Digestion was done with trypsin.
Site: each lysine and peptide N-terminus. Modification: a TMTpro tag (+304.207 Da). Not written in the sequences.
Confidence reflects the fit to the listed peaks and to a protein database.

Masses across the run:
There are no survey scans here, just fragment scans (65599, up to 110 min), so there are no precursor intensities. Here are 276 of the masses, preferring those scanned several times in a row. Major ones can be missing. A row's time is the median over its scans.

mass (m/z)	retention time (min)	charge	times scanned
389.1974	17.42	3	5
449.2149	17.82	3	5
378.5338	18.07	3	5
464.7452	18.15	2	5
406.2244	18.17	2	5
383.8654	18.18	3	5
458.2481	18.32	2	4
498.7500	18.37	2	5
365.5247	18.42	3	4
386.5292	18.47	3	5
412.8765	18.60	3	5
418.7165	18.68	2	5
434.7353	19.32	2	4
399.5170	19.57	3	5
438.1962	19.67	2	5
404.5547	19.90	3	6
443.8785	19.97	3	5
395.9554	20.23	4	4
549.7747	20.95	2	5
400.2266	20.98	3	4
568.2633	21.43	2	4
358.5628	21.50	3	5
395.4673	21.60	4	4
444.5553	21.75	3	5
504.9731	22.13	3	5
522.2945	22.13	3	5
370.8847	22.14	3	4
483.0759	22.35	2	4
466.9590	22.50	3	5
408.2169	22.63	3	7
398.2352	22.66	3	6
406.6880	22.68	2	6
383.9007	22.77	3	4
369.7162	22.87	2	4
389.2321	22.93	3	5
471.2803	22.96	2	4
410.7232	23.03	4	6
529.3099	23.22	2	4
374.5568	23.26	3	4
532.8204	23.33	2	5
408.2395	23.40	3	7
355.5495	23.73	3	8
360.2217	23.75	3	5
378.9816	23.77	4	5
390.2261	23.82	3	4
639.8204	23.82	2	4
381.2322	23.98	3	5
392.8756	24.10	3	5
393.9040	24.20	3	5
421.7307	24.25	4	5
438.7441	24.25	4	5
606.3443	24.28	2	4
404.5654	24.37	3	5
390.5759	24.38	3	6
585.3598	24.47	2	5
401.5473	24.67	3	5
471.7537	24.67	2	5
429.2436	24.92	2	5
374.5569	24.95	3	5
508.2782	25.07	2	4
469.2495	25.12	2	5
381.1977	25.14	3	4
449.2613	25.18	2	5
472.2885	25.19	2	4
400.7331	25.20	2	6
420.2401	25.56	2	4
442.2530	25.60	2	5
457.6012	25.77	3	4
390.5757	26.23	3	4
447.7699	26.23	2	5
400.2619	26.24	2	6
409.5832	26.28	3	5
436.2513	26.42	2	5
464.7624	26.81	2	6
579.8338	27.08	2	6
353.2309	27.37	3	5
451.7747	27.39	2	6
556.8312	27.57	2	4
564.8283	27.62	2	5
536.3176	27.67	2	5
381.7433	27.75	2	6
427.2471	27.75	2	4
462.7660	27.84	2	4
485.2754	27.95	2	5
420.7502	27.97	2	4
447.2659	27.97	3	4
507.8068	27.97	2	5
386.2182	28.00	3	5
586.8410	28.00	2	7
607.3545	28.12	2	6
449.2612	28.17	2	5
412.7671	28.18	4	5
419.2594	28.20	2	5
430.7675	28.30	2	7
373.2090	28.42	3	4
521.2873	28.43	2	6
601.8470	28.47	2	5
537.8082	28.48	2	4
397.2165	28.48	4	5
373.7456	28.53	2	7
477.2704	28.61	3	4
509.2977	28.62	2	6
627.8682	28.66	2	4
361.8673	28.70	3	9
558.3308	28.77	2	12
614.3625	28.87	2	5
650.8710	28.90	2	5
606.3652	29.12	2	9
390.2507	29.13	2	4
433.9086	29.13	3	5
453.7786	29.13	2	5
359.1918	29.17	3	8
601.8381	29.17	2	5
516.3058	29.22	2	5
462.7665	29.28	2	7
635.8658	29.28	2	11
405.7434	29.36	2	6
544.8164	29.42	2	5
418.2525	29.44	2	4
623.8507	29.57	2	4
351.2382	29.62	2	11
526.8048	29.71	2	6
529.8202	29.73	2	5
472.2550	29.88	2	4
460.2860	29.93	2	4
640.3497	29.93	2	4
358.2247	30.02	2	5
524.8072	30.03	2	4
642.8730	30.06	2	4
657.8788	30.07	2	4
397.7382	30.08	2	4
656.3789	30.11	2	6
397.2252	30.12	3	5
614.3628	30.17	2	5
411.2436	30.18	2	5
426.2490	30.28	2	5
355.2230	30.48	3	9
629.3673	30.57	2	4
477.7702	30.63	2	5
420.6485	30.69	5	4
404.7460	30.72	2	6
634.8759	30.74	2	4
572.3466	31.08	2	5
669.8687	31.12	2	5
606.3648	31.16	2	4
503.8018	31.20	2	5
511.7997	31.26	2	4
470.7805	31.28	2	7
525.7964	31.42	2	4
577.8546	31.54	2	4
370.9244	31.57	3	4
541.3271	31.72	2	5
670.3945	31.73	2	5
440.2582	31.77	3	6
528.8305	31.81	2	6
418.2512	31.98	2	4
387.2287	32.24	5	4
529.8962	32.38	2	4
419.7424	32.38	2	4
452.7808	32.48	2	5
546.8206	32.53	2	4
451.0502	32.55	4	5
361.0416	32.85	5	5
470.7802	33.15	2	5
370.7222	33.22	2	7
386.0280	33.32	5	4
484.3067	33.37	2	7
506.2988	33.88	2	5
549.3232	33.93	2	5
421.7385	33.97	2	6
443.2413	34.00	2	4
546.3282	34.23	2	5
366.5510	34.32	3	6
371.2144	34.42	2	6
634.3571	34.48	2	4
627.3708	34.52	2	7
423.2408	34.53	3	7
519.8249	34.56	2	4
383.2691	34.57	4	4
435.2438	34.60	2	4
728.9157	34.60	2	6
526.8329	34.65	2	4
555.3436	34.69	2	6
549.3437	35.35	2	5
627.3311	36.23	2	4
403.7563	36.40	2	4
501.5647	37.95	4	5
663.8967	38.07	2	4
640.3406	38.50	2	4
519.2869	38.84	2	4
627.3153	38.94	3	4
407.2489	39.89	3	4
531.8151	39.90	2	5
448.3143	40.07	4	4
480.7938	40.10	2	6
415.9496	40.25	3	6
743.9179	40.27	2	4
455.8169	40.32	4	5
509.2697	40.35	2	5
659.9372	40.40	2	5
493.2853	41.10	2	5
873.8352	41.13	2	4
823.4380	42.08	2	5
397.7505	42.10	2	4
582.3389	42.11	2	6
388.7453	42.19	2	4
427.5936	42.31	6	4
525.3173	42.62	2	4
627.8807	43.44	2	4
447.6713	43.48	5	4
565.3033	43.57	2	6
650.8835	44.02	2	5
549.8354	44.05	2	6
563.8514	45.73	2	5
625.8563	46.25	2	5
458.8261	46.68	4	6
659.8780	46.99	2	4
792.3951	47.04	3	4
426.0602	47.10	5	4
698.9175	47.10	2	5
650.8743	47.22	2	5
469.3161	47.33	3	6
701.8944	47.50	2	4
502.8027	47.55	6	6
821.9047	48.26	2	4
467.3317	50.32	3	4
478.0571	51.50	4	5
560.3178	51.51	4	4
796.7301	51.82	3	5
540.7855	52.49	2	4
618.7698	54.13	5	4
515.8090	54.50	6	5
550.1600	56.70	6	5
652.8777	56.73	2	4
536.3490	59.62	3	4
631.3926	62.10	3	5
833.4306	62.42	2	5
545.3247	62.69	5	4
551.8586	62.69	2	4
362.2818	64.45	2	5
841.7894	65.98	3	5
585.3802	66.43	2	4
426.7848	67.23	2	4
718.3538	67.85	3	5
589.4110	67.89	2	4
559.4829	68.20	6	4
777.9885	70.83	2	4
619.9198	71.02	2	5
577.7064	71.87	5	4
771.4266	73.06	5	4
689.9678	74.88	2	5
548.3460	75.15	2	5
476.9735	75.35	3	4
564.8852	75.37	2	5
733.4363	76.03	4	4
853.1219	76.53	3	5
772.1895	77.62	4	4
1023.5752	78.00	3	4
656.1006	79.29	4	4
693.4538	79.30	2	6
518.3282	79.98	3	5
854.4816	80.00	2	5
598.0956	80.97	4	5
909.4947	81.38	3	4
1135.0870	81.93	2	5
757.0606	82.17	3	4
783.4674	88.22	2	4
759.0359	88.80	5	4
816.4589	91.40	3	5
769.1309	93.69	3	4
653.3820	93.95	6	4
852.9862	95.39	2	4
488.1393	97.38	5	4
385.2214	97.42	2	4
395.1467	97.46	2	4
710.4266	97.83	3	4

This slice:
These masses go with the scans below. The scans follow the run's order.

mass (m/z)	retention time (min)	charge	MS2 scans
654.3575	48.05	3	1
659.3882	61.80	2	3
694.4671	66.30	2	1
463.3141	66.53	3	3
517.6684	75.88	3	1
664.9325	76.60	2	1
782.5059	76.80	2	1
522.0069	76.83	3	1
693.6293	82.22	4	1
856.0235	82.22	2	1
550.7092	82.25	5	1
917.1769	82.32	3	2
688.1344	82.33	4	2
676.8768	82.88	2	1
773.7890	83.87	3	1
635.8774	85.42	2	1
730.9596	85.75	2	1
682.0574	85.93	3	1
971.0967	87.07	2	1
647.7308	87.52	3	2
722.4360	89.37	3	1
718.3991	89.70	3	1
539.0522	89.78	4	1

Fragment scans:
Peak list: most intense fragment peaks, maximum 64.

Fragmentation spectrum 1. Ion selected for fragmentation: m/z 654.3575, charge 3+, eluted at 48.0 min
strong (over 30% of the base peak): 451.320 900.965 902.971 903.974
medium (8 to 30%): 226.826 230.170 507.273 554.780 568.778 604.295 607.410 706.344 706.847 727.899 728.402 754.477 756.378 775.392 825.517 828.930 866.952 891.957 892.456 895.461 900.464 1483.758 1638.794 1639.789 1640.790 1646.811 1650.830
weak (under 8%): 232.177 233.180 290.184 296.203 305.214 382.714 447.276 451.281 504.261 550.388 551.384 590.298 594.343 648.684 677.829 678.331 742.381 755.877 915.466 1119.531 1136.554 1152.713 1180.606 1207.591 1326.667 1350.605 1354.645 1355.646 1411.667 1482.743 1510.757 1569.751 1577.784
ID: SDRESQEAFGVK
ID confidence: 99%
Runners-up: nothing close
Assigned peaks: y1+ at 451.320 | y3+ at 607.410 | b10++ isotope at 706.847 | b10++ at 706.344 | b7++ at 568.778 | b8++ at 604.295 | y4+ at 754.477 | y10++ isotope at 728.402 | y10++ at 727.899 | a11+ isotope at 1483.758 | y5+ at 825.517 | b2+ at 507.273 | b4-NH3+ at 775.392 | b11++ isotope at 756.378 | b9++ isotope at 678.331 | a11+ at 1482.743 | cleaved tag at 305.214 | b11+ at 1510.757 | b7+ at 1136.554 | b11++ at 755.877 | b9++ at 677.829 | y2+ at 550.388 | b10+ at 1411.667 | precursor-NH3+++ at 648.684 | b8+ at 1207.591 | b9+ isotope at 1355.646 | b9+ at 1354.645 | a9+ at 1326.667 | b6++ at 504.261 | b7-NH3+ at 1119.531

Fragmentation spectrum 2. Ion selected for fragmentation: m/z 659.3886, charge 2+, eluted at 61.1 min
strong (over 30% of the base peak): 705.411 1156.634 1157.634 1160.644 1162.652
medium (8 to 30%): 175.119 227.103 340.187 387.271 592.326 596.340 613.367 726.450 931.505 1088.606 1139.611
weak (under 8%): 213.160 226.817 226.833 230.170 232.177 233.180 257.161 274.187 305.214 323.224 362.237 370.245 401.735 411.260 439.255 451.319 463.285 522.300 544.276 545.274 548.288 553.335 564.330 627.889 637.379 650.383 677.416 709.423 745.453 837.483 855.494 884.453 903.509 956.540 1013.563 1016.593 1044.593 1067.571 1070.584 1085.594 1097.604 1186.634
ID: GTEIPEIVR
ID confidence: 99%
Runners-up: nothing close
Assigned peaks: b4+ at 705.411 | b3+ at 592.326 | b6+ at 931.505 | y6+ at 726.450 | y1+ at 175.119 | y3+ at 387.271 | y5+ at 613.367 | y5-NH3+ at 596.340 | internal EIP at 340.187 | b7+ at 1044.593 | a4+ at 677.416 | y8+ at 956.540 | precursor-H2O++ at 650.383 | y2-NH3+ at 257.161 | internal PEIV at 439.255 | b2+ at 463.285 | y7+ at 855.494 | b1+ at 362.237 | cleaved tag at 305.214 | a3+ at 564.330 | y2+ at 274.187 | y3-NH3+ at 370.245 | a7+ at 1016.593 | a6+ at 903.509 | y6-NH3+ at 709.423 | y7-H2O+ at 837.483

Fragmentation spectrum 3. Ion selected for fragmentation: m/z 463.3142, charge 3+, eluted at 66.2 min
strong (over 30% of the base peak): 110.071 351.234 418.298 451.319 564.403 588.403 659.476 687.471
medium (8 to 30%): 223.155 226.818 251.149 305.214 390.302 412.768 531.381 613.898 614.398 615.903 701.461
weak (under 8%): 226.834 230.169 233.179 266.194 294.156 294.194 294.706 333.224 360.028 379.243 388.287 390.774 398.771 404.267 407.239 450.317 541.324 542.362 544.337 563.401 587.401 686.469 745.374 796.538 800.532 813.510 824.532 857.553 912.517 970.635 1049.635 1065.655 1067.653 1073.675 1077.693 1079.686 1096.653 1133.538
ID: LIGVHLK
ID confidence: 99%
Runners-up: nothing close
Assigned peaks: b3+ at 588.403 | b4+ at 687.471 | y1+ at 451.319 | H immonium at 110.071 | y2+ at 564.403 | b1+ at 418.298 | a4+ at 659.476 | y3++ at 351.234 | b2+ at 531.381 | y3+ at 701.461 | b5++ at 412.768 | a1+ at 390.302 | internal HL-CO at 223.155 | cleaved tag at 305.214 | internal HL at 251.149 | b5+ at 824.532 | y5+ at 857.553 | internal IGVH at 407.239 | a5+ at 796.538 | internal GVH at 294.156 | y6+ at 970.635 | y4+ at 800.532

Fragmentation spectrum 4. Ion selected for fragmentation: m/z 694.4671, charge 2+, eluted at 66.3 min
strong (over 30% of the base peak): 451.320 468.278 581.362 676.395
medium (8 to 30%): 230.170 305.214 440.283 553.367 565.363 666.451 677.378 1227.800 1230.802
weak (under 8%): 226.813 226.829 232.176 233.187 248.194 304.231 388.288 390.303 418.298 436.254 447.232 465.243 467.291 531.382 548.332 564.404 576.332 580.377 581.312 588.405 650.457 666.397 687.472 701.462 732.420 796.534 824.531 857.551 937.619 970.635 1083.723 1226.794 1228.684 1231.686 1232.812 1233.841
Same neutral mass as scan 3, at another charge and at about the same time. Shared peaks include scan 3's b3+, b4+, b5+, y1+, y2+, y3+, y5+ and y6+.
ID: LIGVHLK
ID confidence: 90%
Runners-up: nothing close
Assigned peaks: y1+ at 451.320 | cleaved tag at 305.214 | b1+ at 418.298 | y3+ at 701.462 | b5+ at 824.531 | b4+ at 687.472 | y2+ at 564.404 | y5+ at 857.551 | b2+ at 531.382 | y6+ at 970.635 | b3+ at 588.405 | a1+ at 390.303 | b6+ at 937.619 | a5+ at 796.534

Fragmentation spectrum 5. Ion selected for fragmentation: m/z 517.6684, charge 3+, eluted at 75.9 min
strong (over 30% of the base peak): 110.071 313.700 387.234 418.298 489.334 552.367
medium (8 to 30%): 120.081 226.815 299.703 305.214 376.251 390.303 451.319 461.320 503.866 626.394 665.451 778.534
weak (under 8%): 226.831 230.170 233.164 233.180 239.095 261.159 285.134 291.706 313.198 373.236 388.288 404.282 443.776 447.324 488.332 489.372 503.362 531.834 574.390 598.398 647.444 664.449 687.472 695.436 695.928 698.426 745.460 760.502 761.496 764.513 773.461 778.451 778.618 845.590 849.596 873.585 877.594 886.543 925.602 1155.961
ID: AIHFLLTK
ID confidence: 99%
Runners-up: nothing close
Assigned peaks: b3++ at 313.700 | b2+ at 489.334 | H immonium at 110.071 | y2+ at 552.367 | b4++ at 387.234 | b3+ at 626.394 | y3+ at 665.451 | b1+ at 376.251 | y1+ at 451.319 | F immonium at 120.081 | y4+ at 778.534 | cleaved tag at 305.214 | b5++ at 443.776 | a3+ at 598.398 | b4+ at 773.461 | y5+ at 925.602 | internal FL-CO at 233.164 | internal FL at 261.159 | internal HF at 285.134 | b5+ at 886.543 | y3-H2O+ at 647.444 | y6++ at 531.834

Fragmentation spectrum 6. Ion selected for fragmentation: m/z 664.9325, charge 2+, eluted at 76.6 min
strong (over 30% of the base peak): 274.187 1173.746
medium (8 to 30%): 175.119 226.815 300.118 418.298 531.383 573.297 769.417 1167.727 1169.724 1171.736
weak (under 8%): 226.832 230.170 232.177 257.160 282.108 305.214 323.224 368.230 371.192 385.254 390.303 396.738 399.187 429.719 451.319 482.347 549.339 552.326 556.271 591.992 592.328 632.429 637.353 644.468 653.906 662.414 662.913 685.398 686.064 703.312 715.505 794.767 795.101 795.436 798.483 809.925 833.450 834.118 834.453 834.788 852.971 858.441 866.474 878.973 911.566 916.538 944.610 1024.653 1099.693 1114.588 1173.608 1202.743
ID: LLLATQPLR
ID confidence: 99%
Runners-up: nothing close
Assigned peaks: y1+ at 175.119 | b1+ at 418.298 | b2+ at 531.383 | cleaved tag at 305.214 | y4++ at 257.160 | a1+ at 390.303 | y8+ at 911.566 | b3+ at 644.468 | y3-NH3+ at 368.230 | b4+ at 715.505 | b6+ at 944.610 | y3+ at 385.254 | y7+ at 798.483 | y6+ at 685.398

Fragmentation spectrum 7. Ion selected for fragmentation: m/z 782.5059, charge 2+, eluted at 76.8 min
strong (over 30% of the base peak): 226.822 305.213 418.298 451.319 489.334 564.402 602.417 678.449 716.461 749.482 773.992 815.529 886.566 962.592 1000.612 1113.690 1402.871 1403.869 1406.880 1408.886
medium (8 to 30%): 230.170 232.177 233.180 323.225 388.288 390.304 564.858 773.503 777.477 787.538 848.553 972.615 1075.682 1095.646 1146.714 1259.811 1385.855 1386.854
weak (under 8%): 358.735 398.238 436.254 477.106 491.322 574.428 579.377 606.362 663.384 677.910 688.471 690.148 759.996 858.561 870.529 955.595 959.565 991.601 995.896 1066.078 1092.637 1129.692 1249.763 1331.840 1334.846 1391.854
ID: LALNVANIK
ID confidence: 95%
Runners-up: nothing close
Assigned peaks: y1+ at 451.319 | b1+ at 418.298 | b2+ at 489.334 | b4+ at 716.461 | y4+ at 749.482 | b3+ at 602.417 | b5+ at 815.529 | y3+ at 678.449 | b6+ at 886.566 | b7+ at 1000.612 | precursor-NH3++ at 773.992 | y2+ at 564.402 | cleaved tag at 305.213 | b8+ at 1113.690 | y6+ at 962.592 | a1+ at 390.304 | y8+ at 1146.714 | y5+ at 848.553 | y7+ at 1075.682 | a5+ at 787.538 | precursor-H2O++ at 773.503 | a7+ at 972.615 | y8-NH3+ at 1129.692 | a3+ at 574.428 | internal ALNV at 398.238

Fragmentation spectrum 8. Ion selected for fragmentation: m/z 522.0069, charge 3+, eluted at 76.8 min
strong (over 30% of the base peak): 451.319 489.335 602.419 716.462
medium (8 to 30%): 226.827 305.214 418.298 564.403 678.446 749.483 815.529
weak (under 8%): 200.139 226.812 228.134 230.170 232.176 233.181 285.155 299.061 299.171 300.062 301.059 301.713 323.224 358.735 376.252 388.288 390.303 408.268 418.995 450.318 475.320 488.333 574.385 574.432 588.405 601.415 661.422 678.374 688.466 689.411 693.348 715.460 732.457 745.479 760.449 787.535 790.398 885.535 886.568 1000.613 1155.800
Same neutral mass as scan 7, at another charge and at about the same time. The peaks in common include scan 7's b4+, b5+, b6+, b7+, y1+, y2+, y3+ and y4+.
ID: LALNVANIK
ID confidence: 95%
Runners-up: nothing close
Assigned peaks: b4+ at 716.462 | y1+ at 451.319 | b2+ at 489.335 | b3+ at 602.419 | y3+ at 678.446 | b1+ at 418.298 | y2+ at 564.403 | cleaved tag at 305.214 | b5+ at 815.529 | y4+ at 749.483 | y3-NH3+ at 661.422 | y4-NH3+ at 732.457 | a4+ at 688.466 | internal LN at 228.134 | b6+ at 886.568 | internal LN-CO at 200.139 | b7+ at 1000.613 | a1+ at 390.303 | internal ALN at 299.171 | a5+ at 787.535 | internal NVA at 285.155

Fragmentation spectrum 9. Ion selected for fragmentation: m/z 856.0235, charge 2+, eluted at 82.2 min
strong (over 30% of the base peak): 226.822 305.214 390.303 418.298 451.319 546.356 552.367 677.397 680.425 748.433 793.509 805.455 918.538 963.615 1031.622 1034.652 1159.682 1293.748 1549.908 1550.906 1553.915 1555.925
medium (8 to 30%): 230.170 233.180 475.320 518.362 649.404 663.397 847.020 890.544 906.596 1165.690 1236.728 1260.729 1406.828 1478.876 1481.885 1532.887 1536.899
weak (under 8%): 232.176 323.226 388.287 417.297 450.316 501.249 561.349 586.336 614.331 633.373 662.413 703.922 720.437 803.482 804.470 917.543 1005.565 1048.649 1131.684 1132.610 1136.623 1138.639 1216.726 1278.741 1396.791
ID: IGAMAGILQTK
ID confidence: 99%
Runners-up: nothing close
Assigned peaks: b1+ at 418.298 | b7+ at 918.538 | y4+ at 793.509 | b6+ at 805.455 | y2+ at 552.367 | b4+ at 677.397 | y3+ at 680.425 | b3+ at 546.356 | y1+ at 451.319 | b8+ at 1031.622 | b5+ at 748.433 | y10+ at 1293.748 | y6+ at 963.615 | cleaved tag at 305.214 | a1+ at 390.303 | y7+ at 1034.652 | b9+ at 1159.682 | b2+ at 475.320 | y8+ at 1165.690 | a7+ at 890.544 | precursor-H2O++ at 847.020 | b10+ at 1260.729 | y3-NH3+ at 663.397 | a3+ at 518.362 | a4+ at 649.404 | y9+ at 1236.728 | y5+ at 906.596 | a5+ at 720.437 | y3-H2O+ at 662.413 | a9+ at 1131.684

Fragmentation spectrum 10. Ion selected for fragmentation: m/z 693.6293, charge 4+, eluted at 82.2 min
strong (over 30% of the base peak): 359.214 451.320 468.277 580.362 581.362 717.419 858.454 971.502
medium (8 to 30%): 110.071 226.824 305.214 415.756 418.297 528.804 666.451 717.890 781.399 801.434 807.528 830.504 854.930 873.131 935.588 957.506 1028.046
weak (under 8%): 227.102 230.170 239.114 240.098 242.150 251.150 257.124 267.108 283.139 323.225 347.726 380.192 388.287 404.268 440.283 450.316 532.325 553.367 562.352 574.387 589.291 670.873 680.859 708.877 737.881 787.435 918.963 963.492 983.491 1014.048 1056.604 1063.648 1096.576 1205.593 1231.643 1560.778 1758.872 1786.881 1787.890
ID: unidentified

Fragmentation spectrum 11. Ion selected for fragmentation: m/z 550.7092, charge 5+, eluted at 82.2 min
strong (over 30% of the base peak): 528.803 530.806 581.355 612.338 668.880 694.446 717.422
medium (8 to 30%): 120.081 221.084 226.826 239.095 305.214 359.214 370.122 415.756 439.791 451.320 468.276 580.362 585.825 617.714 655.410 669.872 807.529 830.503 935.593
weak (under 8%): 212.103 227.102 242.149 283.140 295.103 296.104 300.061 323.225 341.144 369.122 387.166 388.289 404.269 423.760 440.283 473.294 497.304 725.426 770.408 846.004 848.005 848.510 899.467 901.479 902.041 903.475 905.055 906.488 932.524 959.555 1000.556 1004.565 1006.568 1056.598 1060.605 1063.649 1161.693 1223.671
ID: YLLLQQFSNPANPEIHEK
ID confidence: 99%
Runners-up: nothing close
Assigned peaks: y8-H2O++ at 612.338 | b3+ at 694.446 | y6++ at 528.803 | y3+ at 717.422 | y2+ at 580.362 | b1+ at 468.276 | b4+ at 807.529 | y1+ at 451.320 | y9++ at 669.872 | y7++ at 585.825 | y3++ at 359.214 | F immonium at 120.081 | b5+ at 935.593 | y4++ at 415.756 | y4+ at 830.503 | cleaved tag at 305.214 | internal NPE at 341.144 | internal NPA at 283.140 | internal NP at 212.103 | internal LQ at 242.149 | y6+ at 1056.598 | internal PE at 227.102 | a1+ at 440.283 | y8-H2O+ at 1223.671 | b6+ at 1063.649 | y13-NH3++ at 899.467 | y11++ at 770.408 | y5+ at 959.555

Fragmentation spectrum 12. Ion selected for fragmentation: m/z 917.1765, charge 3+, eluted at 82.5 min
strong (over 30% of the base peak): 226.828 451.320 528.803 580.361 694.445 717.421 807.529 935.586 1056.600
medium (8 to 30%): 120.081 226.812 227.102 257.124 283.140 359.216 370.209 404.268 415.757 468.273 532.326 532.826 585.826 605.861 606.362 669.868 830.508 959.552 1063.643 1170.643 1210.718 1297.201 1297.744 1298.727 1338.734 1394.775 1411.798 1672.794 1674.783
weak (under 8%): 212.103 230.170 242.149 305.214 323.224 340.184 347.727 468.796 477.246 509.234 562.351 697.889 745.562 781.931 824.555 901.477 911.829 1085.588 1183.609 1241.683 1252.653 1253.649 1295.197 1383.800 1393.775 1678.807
Same neutral mass as scan 11, in a different charge state and at about the same time. Shared peaks include scan 11's y3++, y4+, y4++, y5+, y6+, y6++, y7++ and y9++.
ID: YLLLQQFSNPANPEIHEK
ID confidence: 99%
Runners-up: nothing close
Assigned peaks: b3+ at 694.445 | y3+ at 717.421 | b4+ at 807.529 | y6+ at 1056.600 | b5+ at 935.586 | y2+ at 580.361 | y6++ at 528.803 | y1+ at 451.320 | y4+ at 830.508 | b1+ at 468.273 | b6+ at 1063.643 | y9+ at 1338.734 | internal NPA at 283.140 | y9++ at 669.868 | y7+ at 1170.643 | y3++ at 359.216 | b9+ at 1411.798 | b7+ at 1210.718 | y7++ at 585.826 | y4++ at 415.757 | F immonium at 120.081 | b9-NH3+ at 1394.775 | internal PE at 227.102 | b8+ at 1297.744 | internal LQQ at 370.209 | y5+ at 959.552 | internal QQ at 257.124 | y8+ at 1241.683 | cleaved tag at 305.214 | internal NP at 212.103 | internal LQ at 242.149 | internal EIHE at 509.234 | y2-H2O+ at 562.351 | a9+ at 1383.800 | b9-H2O+ at 1393.775 | internal PEIH at 477.246 | internal PEI at 340.184 | b16++ at 1085.588

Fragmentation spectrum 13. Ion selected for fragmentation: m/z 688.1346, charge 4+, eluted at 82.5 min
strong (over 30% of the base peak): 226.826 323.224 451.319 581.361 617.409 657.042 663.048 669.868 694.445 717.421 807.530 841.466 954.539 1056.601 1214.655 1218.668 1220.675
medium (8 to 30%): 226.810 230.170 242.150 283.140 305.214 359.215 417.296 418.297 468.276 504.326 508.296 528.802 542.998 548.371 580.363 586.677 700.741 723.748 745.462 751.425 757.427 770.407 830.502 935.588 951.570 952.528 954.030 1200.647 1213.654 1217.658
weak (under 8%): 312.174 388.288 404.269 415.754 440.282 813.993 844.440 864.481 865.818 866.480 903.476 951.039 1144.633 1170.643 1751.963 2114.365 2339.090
The same neutral mass as scan 11, at another charge and at about the same time. Recurring here: that scan's y3+, y3++, y4+, y4++, y6+, y6++, y9++ and y11++.
ID: YLLLQQFSNPANPEIHEK
ID confidence: 99%
Runners-up: nothing close
Assigned peaks: b3+ at 694.445 | b2+ at 581.361 | y1+ at 451.319 | b4+ at 807.530 | y6+ at 1056.601 | y3+ at 717.421 | y9++ at 669.868 | y6++ at 528.802 | y2+ at 580.363 | b1+ at 468.276 | b5+ at 935.588 | internal NPA at 283.140 | cleaved tag at 305.214 | y3++ at 359.215 | y4+ at 830.502 | y11++ at 770.407 | y7+ at 1170.643 | y4++ at 415.754 | a1+ at 440.282

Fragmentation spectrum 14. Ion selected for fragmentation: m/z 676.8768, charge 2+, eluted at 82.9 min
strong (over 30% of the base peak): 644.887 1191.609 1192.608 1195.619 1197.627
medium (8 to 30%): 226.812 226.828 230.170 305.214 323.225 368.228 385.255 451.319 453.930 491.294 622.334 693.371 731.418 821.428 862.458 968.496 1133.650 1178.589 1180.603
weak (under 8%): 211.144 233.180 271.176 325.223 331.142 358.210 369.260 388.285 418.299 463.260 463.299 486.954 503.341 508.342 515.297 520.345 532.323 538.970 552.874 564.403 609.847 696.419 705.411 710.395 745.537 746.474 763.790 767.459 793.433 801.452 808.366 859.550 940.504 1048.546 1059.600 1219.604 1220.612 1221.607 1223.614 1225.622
ID: WMAQFPLR
ID confidence: 98%
Runners-up: nothing close
Assigned peaks: y3-NH3+ at 368.228 | b4+ at 821.428 | y7+ at 862.458 | b5+ at 968.496 | y3+ at 385.255 | b3+ at 693.371 | b1+ at 491.294 | cleaved tag at 305.214 | b2+ at 622.334 | y6+ at 731.418 | a1+ at 463.299 | y4+ at 532.323 | y4-NH3+ at 515.297 | a5+ at 940.504 | a4+ at 793.433 | y2-NH3+ at 271.176

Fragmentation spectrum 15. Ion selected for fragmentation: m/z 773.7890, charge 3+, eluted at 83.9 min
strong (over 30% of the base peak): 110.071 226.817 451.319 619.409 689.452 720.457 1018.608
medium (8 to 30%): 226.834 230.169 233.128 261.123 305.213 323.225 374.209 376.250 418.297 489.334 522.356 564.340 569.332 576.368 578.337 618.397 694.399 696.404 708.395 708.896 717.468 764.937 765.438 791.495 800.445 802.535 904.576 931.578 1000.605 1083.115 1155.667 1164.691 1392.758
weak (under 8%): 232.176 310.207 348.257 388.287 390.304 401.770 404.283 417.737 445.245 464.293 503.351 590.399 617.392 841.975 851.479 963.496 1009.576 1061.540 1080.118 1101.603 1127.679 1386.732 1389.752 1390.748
ID: LASLLESHPYLATPAK
ID confidence: 99%
Runners-up: nothing close
Assigned peaks: y3+ at 619.409 | H immonium at 110.071 | y1+ at 451.319 | b7+ at 1018.608 | b4+ at 689.452 | y4+ at 720.457 | b6+ at 931.578 | b7-H2O+ at 1000.605 | b5+ at 802.535 | y5+ at 791.495 | b8++ at 578.337 | b11++ isotope at 765.438 | b1+ at 418.297 | y8+ at 1164.691 | cleaved tag at 305.213 | b10++ isotope at 708.896 | internal PY-CO at 233.128 | b11++ at 764.937 | internal PY at 261.123 | b2+ at 489.334 | b3+ at 576.368 | b10++ at 708.395 | internal PYL at 374.209 | b8-H2O++ at 569.332 | b8+ at 1155.667 | y6+ at 904.576 | y2+ at 522.356 | internal PYLA at 445.245 | a8+ at 1127.679 | b13-H2O++ at 841.975 | a1+ at 390.304 | y3++ at 310.207

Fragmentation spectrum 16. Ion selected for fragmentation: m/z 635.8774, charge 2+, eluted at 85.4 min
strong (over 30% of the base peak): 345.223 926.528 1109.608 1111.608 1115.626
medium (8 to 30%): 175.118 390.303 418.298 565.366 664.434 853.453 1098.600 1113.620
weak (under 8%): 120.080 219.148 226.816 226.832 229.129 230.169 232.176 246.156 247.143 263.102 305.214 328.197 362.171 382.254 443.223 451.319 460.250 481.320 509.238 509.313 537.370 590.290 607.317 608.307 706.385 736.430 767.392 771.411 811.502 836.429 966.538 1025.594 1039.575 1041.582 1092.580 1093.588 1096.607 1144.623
ID: IFVFDVAR
ID confidence: 99%
Runners-up: nothing close
Assigned peaks: y3+ at 345.223 | b5+ at 926.528 | y1+ at 175.118 | b3+ at 664.434 | b1+ at 418.298 | y7+ at 853.453 | b2+ at 565.366 | a1+ at 390.303 | cleaved tag at 305.214 | y2-NH3+ at 229.129 | F immonium at 120.080 | y5+ at 607.317 | internal FVFD at 509.238 | internal VFD at 362.171 | y4+ at 460.250 | y6+ at 706.385 | y4-NH3+ at 443.223 | b6+ at 1025.594 | y2+ at 246.156 | internal FD at 263.102 | b4+ at 811.502 | y3-NH3+ at 328.197 | y5-NH3+ at 590.290 | internal FV at 247.143 | internal FV-CO at 219.148 | a2+ at 537.370 | y7-NH3+ at 836.429

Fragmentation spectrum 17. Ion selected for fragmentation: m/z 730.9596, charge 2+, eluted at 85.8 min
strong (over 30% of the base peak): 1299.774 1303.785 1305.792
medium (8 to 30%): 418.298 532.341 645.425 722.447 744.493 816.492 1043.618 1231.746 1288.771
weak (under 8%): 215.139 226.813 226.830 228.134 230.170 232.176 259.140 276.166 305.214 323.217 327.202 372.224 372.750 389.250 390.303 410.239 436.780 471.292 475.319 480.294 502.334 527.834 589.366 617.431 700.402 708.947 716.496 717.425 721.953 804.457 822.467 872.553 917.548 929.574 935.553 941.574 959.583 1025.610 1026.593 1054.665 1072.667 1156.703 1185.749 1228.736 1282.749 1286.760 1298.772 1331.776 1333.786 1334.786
ID: LNLVQSIITR
ID confidence: 99%
Runners-up: nothing close
Assigned peaks: y9+ at 1043.618 | b3+ at 645.425 | b4+ at 744.493 | b1+ at 418.298 | b2+ at 532.341 | precursor-NH3++ at 722.447 | y7+ at 816.492 | b6+ at 959.583 | y8+ at 929.574 | y6+ at 717.425 | b6-H2O+ at 941.574 | a1+ at 390.303 | b5+ at 872.553 | precursor-H2O++ at 721.953 | cleaved tag at 305.214 | y2-NH3+ at 259.140 | y5+ at 589.366 | b7+ at 1072.667 | a3+ at 617.431 | y9-NH3+ at 1026.593 | b7-H2O+ at 1054.665 | y3-NH3+ at 372.224 | b8+ at 1185.749 | y3+ at 389.250 | y4+ at 502.334 | y2+ at 276.166 | y6-NH3+ at 700.402 | a4+ at 716.496 | internal NLV at 327.202 | y9-H2O+ at 1025.610

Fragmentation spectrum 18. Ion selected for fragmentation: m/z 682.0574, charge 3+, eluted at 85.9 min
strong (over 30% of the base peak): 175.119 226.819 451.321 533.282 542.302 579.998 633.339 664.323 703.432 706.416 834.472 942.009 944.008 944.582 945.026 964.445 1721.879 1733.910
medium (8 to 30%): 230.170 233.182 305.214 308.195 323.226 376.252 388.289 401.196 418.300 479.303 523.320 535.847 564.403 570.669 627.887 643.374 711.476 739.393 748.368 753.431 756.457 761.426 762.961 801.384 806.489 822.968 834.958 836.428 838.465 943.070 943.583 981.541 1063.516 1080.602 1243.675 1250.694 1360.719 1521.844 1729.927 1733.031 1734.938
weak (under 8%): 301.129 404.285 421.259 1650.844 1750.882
ID: AFPMIKDLMVDR
ID confidence: 99%
Runners-up: nothing close
Assigned peaks: y5+ at 633.339 | y1+ at 175.119 | b7++ at 706.416 | b1+ at 376.252 | cleaved tag at 305.214 | b2+ at 523.320 | y10++ at 761.426 | y10+ at 1521.844 | y11++ at 834.958 | b8++ at 762.961 | y6+ at 748.368

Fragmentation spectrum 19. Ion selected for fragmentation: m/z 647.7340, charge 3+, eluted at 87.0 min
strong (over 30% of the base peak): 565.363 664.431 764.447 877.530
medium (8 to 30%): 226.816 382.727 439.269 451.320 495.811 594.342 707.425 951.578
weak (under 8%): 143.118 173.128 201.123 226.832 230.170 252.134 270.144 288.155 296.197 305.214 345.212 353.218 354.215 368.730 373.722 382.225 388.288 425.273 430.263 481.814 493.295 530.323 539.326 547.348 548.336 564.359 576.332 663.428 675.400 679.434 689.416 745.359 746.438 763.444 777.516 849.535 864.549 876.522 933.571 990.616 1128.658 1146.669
ID: STTIGIISSLVNK
ID confidence: 99%
Runners-up: nothing close
Assigned peaks: b5+ at 764.447 | b6+ at 877.530 | y2+ at 565.363 | y3+ at 664.431 | y1+ at 451.320 | b4+ at 707.425 | b3+ at 594.342 | y6+ at 951.578 | b3-H2O+ at 576.332 | y4+ at 777.516 | b9-H2O+ at 1146.669 | a6+ at 849.535 | internal ISS-H2O at 270.144 | b7+ at 990.616 | cleaved tag at 305.214 | y5+ at 864.549 | y2-NH3+ at 548.336 | a4+ at 679.434 | internal IS at 201.123 | b4-H2O+ at 689.416 | b5-H2O+ at 746.438 | y2-H2O+ at 547.348 | b2+ at 493.295 | internal ISS at 288.155 | internal IS-CO at 173.128 | y6-H2O+ at 933.571

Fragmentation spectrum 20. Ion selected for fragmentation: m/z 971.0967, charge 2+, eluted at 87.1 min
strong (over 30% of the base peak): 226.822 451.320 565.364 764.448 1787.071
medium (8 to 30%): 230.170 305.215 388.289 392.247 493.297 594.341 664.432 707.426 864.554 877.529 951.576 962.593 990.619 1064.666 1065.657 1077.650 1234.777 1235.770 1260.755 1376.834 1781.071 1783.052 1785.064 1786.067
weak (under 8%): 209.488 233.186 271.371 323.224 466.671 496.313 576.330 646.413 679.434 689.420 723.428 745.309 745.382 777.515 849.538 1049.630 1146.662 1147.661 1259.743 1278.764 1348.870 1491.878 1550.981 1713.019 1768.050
The same neutral mass as scan 19, in a different charge state and at about the same time. Recurring here: that scan's b6+, b7+, y1+, y2+, y3+, y4+, y5+ and y6+.
ID: STTIGIISSLVNK
ID confidence: 99%
Runners-up: nothing close
Assigned peaks: y2+ at 565.364 | b5+ at 764.448 | y1+ at 451.320 | b6+ at 877.529 | b4+ at 707.426 | b3+ at 594.341 | y3+ at 664.432 | b7+ at 990.619 | y6+ at 951.576 | b1+ at 392.247 | y9+ at 1234.777 | precursor-NH3++ at 962.593 | b8+ at 1077.650 | cleaved tag at 305.215 | y7+ at 1064.666 | b10-H2O+ isotope at 1260.755 | b2+ at 493.297 | y5+ at 864.554 | b11+ at 1376.834 | b9-H2O+ isotope at 1147.661 | a6+ at 849.538 | b10-H2O+ at 1259.743 | a4+ at 679.434 | b9-H2O+ at 1146.662 | b3-H2O+ at 576.330 | b4-H2O+ at 689.420 | y4+ at 777.515

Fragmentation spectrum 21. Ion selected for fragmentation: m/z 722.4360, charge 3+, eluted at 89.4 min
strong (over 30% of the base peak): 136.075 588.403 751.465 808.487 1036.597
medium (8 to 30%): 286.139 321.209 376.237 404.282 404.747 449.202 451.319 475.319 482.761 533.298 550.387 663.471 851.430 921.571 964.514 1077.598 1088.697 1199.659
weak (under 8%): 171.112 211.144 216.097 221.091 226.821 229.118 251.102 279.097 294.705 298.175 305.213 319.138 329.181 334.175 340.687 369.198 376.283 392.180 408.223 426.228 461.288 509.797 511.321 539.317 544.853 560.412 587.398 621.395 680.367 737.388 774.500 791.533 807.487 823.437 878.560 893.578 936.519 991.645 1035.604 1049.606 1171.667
ID: NNFGNLIPLSQLVK
ID confidence: 99%
Runners-up: nothing close
Assigned peaks: y12-NH3++ at 808.487 | b5+ at 851.430 | b6+ at 964.514 | y2+ at 550.387 | y1+ at 451.319 | b7+ at 1077.598 | y7+ at 1088.697 | y3+ at 663.471 | b2+ at 533.298 | y5+ at 878.560 | y7++ at 544.853 | b3+ at 680.367 | b4+ at 737.388 | a6+ at 936.519 | internal PLSQL at 539.317 | internal PLS at 298.175 | y4+ at 791.533 | internal LSQ at 329.181 | a7+ at 1049.606 | cleaved tag at 305.213 | a5+ at 823.437 | y4-NH3+ at 774.500 | y6+ at 991.645 | internal NFG at 319.138

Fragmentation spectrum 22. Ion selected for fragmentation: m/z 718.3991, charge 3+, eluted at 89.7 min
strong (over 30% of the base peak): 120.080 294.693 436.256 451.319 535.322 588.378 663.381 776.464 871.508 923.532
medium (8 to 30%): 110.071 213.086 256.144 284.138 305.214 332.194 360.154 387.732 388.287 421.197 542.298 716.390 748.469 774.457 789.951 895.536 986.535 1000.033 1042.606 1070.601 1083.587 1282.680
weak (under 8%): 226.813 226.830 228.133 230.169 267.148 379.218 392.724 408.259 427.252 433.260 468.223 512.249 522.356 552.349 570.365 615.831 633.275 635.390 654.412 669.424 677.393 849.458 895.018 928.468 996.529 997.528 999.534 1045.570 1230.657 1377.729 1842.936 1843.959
ID: MVQLFFPDPWHK
ID confidence: 99%
Runners-up: nothing close
Assigned peaks: b4+ at 776.464 | b3+ at 663.381 | y2+ at 588.378 | y1+ at 451.319 | b1+ at 436.256 | b5+ at 923.532 | y4+ at 871.508 | F immonium at 120.080 | y2++ at 294.693 | b2+ at 535.322 | b6+ at 1070.601 | y6+ at 1083.587 | y6++ at 542.298 | internal PW-CO at 256.144 | y3++ at 387.732 | a5+ at 895.536 | y3+ at 774.457 | b8+ at 1282.680 | H immonium at 110.071 | cleaved tag at 305.214 | internal PW at 284.138 | internal PD at 213.086 | a4+ at 748.469 | internal PWH at 421.197 | a6+ at 1042.606 | y5+ at 986.535 | internal FPD at 360.154 | a1+ at 408.259 | y7++ at 615.831 | y3-NH3++ at 379.218 | a3+ at 635.390 | internal PDPWH at 633.275 | y7+ at 1230.657 | y2-H2O+ at 570.365 | internal VQ at 228.133 | y8+ at 1377.729

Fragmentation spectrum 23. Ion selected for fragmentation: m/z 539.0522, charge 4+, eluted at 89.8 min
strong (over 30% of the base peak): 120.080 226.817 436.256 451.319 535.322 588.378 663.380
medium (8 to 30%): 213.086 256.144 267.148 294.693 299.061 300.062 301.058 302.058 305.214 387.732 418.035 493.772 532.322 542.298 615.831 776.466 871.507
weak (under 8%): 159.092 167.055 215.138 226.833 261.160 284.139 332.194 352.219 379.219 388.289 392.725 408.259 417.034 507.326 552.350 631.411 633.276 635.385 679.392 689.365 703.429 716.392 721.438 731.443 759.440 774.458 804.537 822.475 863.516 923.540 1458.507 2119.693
Same neutral mass as scan 22, in a different charge state and at about the same time. Recurring here: that scan's y1+, y2+, y2++, y3+, y3++, y4+, y6++ and y7++.
ID: MVQLFFPDPWHK
ID confidence: 99%
Runners-up: nothing close
Assigned peaks: b1+ at 436.256 | b3+ at 663.380 | b2+ at 535.322 | F immonium at 120.080 | y2+ at 588.378 | y1+ at 451.319 | y6++ at 542.298 | y2++ at 294.693 | b4+ at 776.466 | y7++ at 615.831 | y3++ at 387.732 | y4+ at 871.507 | cleaved tag at 305.214 | y5++ at 493.772 | internal PD at 213.086 | internal PW-CO at 256.144 | internal PW at 284.139 | y3+ at 774.458 | y8++ at 689.365 | a1+ at 408.259 | a3+ at 635.385 | a2+ at 507.326 | internal LF at 261.160 | b4-NH3+ at 759.440 | W immonium at 159.092 | y3-NH3++ at 379.219 | internal PDPWH at 633.276 | b5+ at 923.540

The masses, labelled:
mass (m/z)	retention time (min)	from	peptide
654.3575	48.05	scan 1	SDRESQEAFGVK
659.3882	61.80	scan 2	GTEIPEIVR
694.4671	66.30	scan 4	LIGVHLK
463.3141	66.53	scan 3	LIGVHLK
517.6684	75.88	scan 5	AIHFLLTK
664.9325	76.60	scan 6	LLLATQPLR
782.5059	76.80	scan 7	LALNVANIK
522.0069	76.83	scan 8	LALNVANIK
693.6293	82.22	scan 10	unknown
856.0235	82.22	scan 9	IGAMAGILQTK
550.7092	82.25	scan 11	YLLLQQFSNPANPEIHEK
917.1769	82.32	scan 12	YLLLQQFSNPANPEIHEK
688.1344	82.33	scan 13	YLLLQQFSNPANPEIHEK
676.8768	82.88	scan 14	WMAQFPLR
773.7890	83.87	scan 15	LASLLESHPYLATPAK
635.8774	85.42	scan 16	IFVFDVAR
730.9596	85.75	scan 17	LNLVQSIITR
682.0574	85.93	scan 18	AFPMIKDLMVDR
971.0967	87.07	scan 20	STTIGIISSLVNK
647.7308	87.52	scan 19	STTIGIISSLVNK
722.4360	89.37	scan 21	NNFGNLIPLSQLVK
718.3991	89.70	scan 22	MVQLFFPDPWHK
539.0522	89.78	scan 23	MVQLFFPDPWHK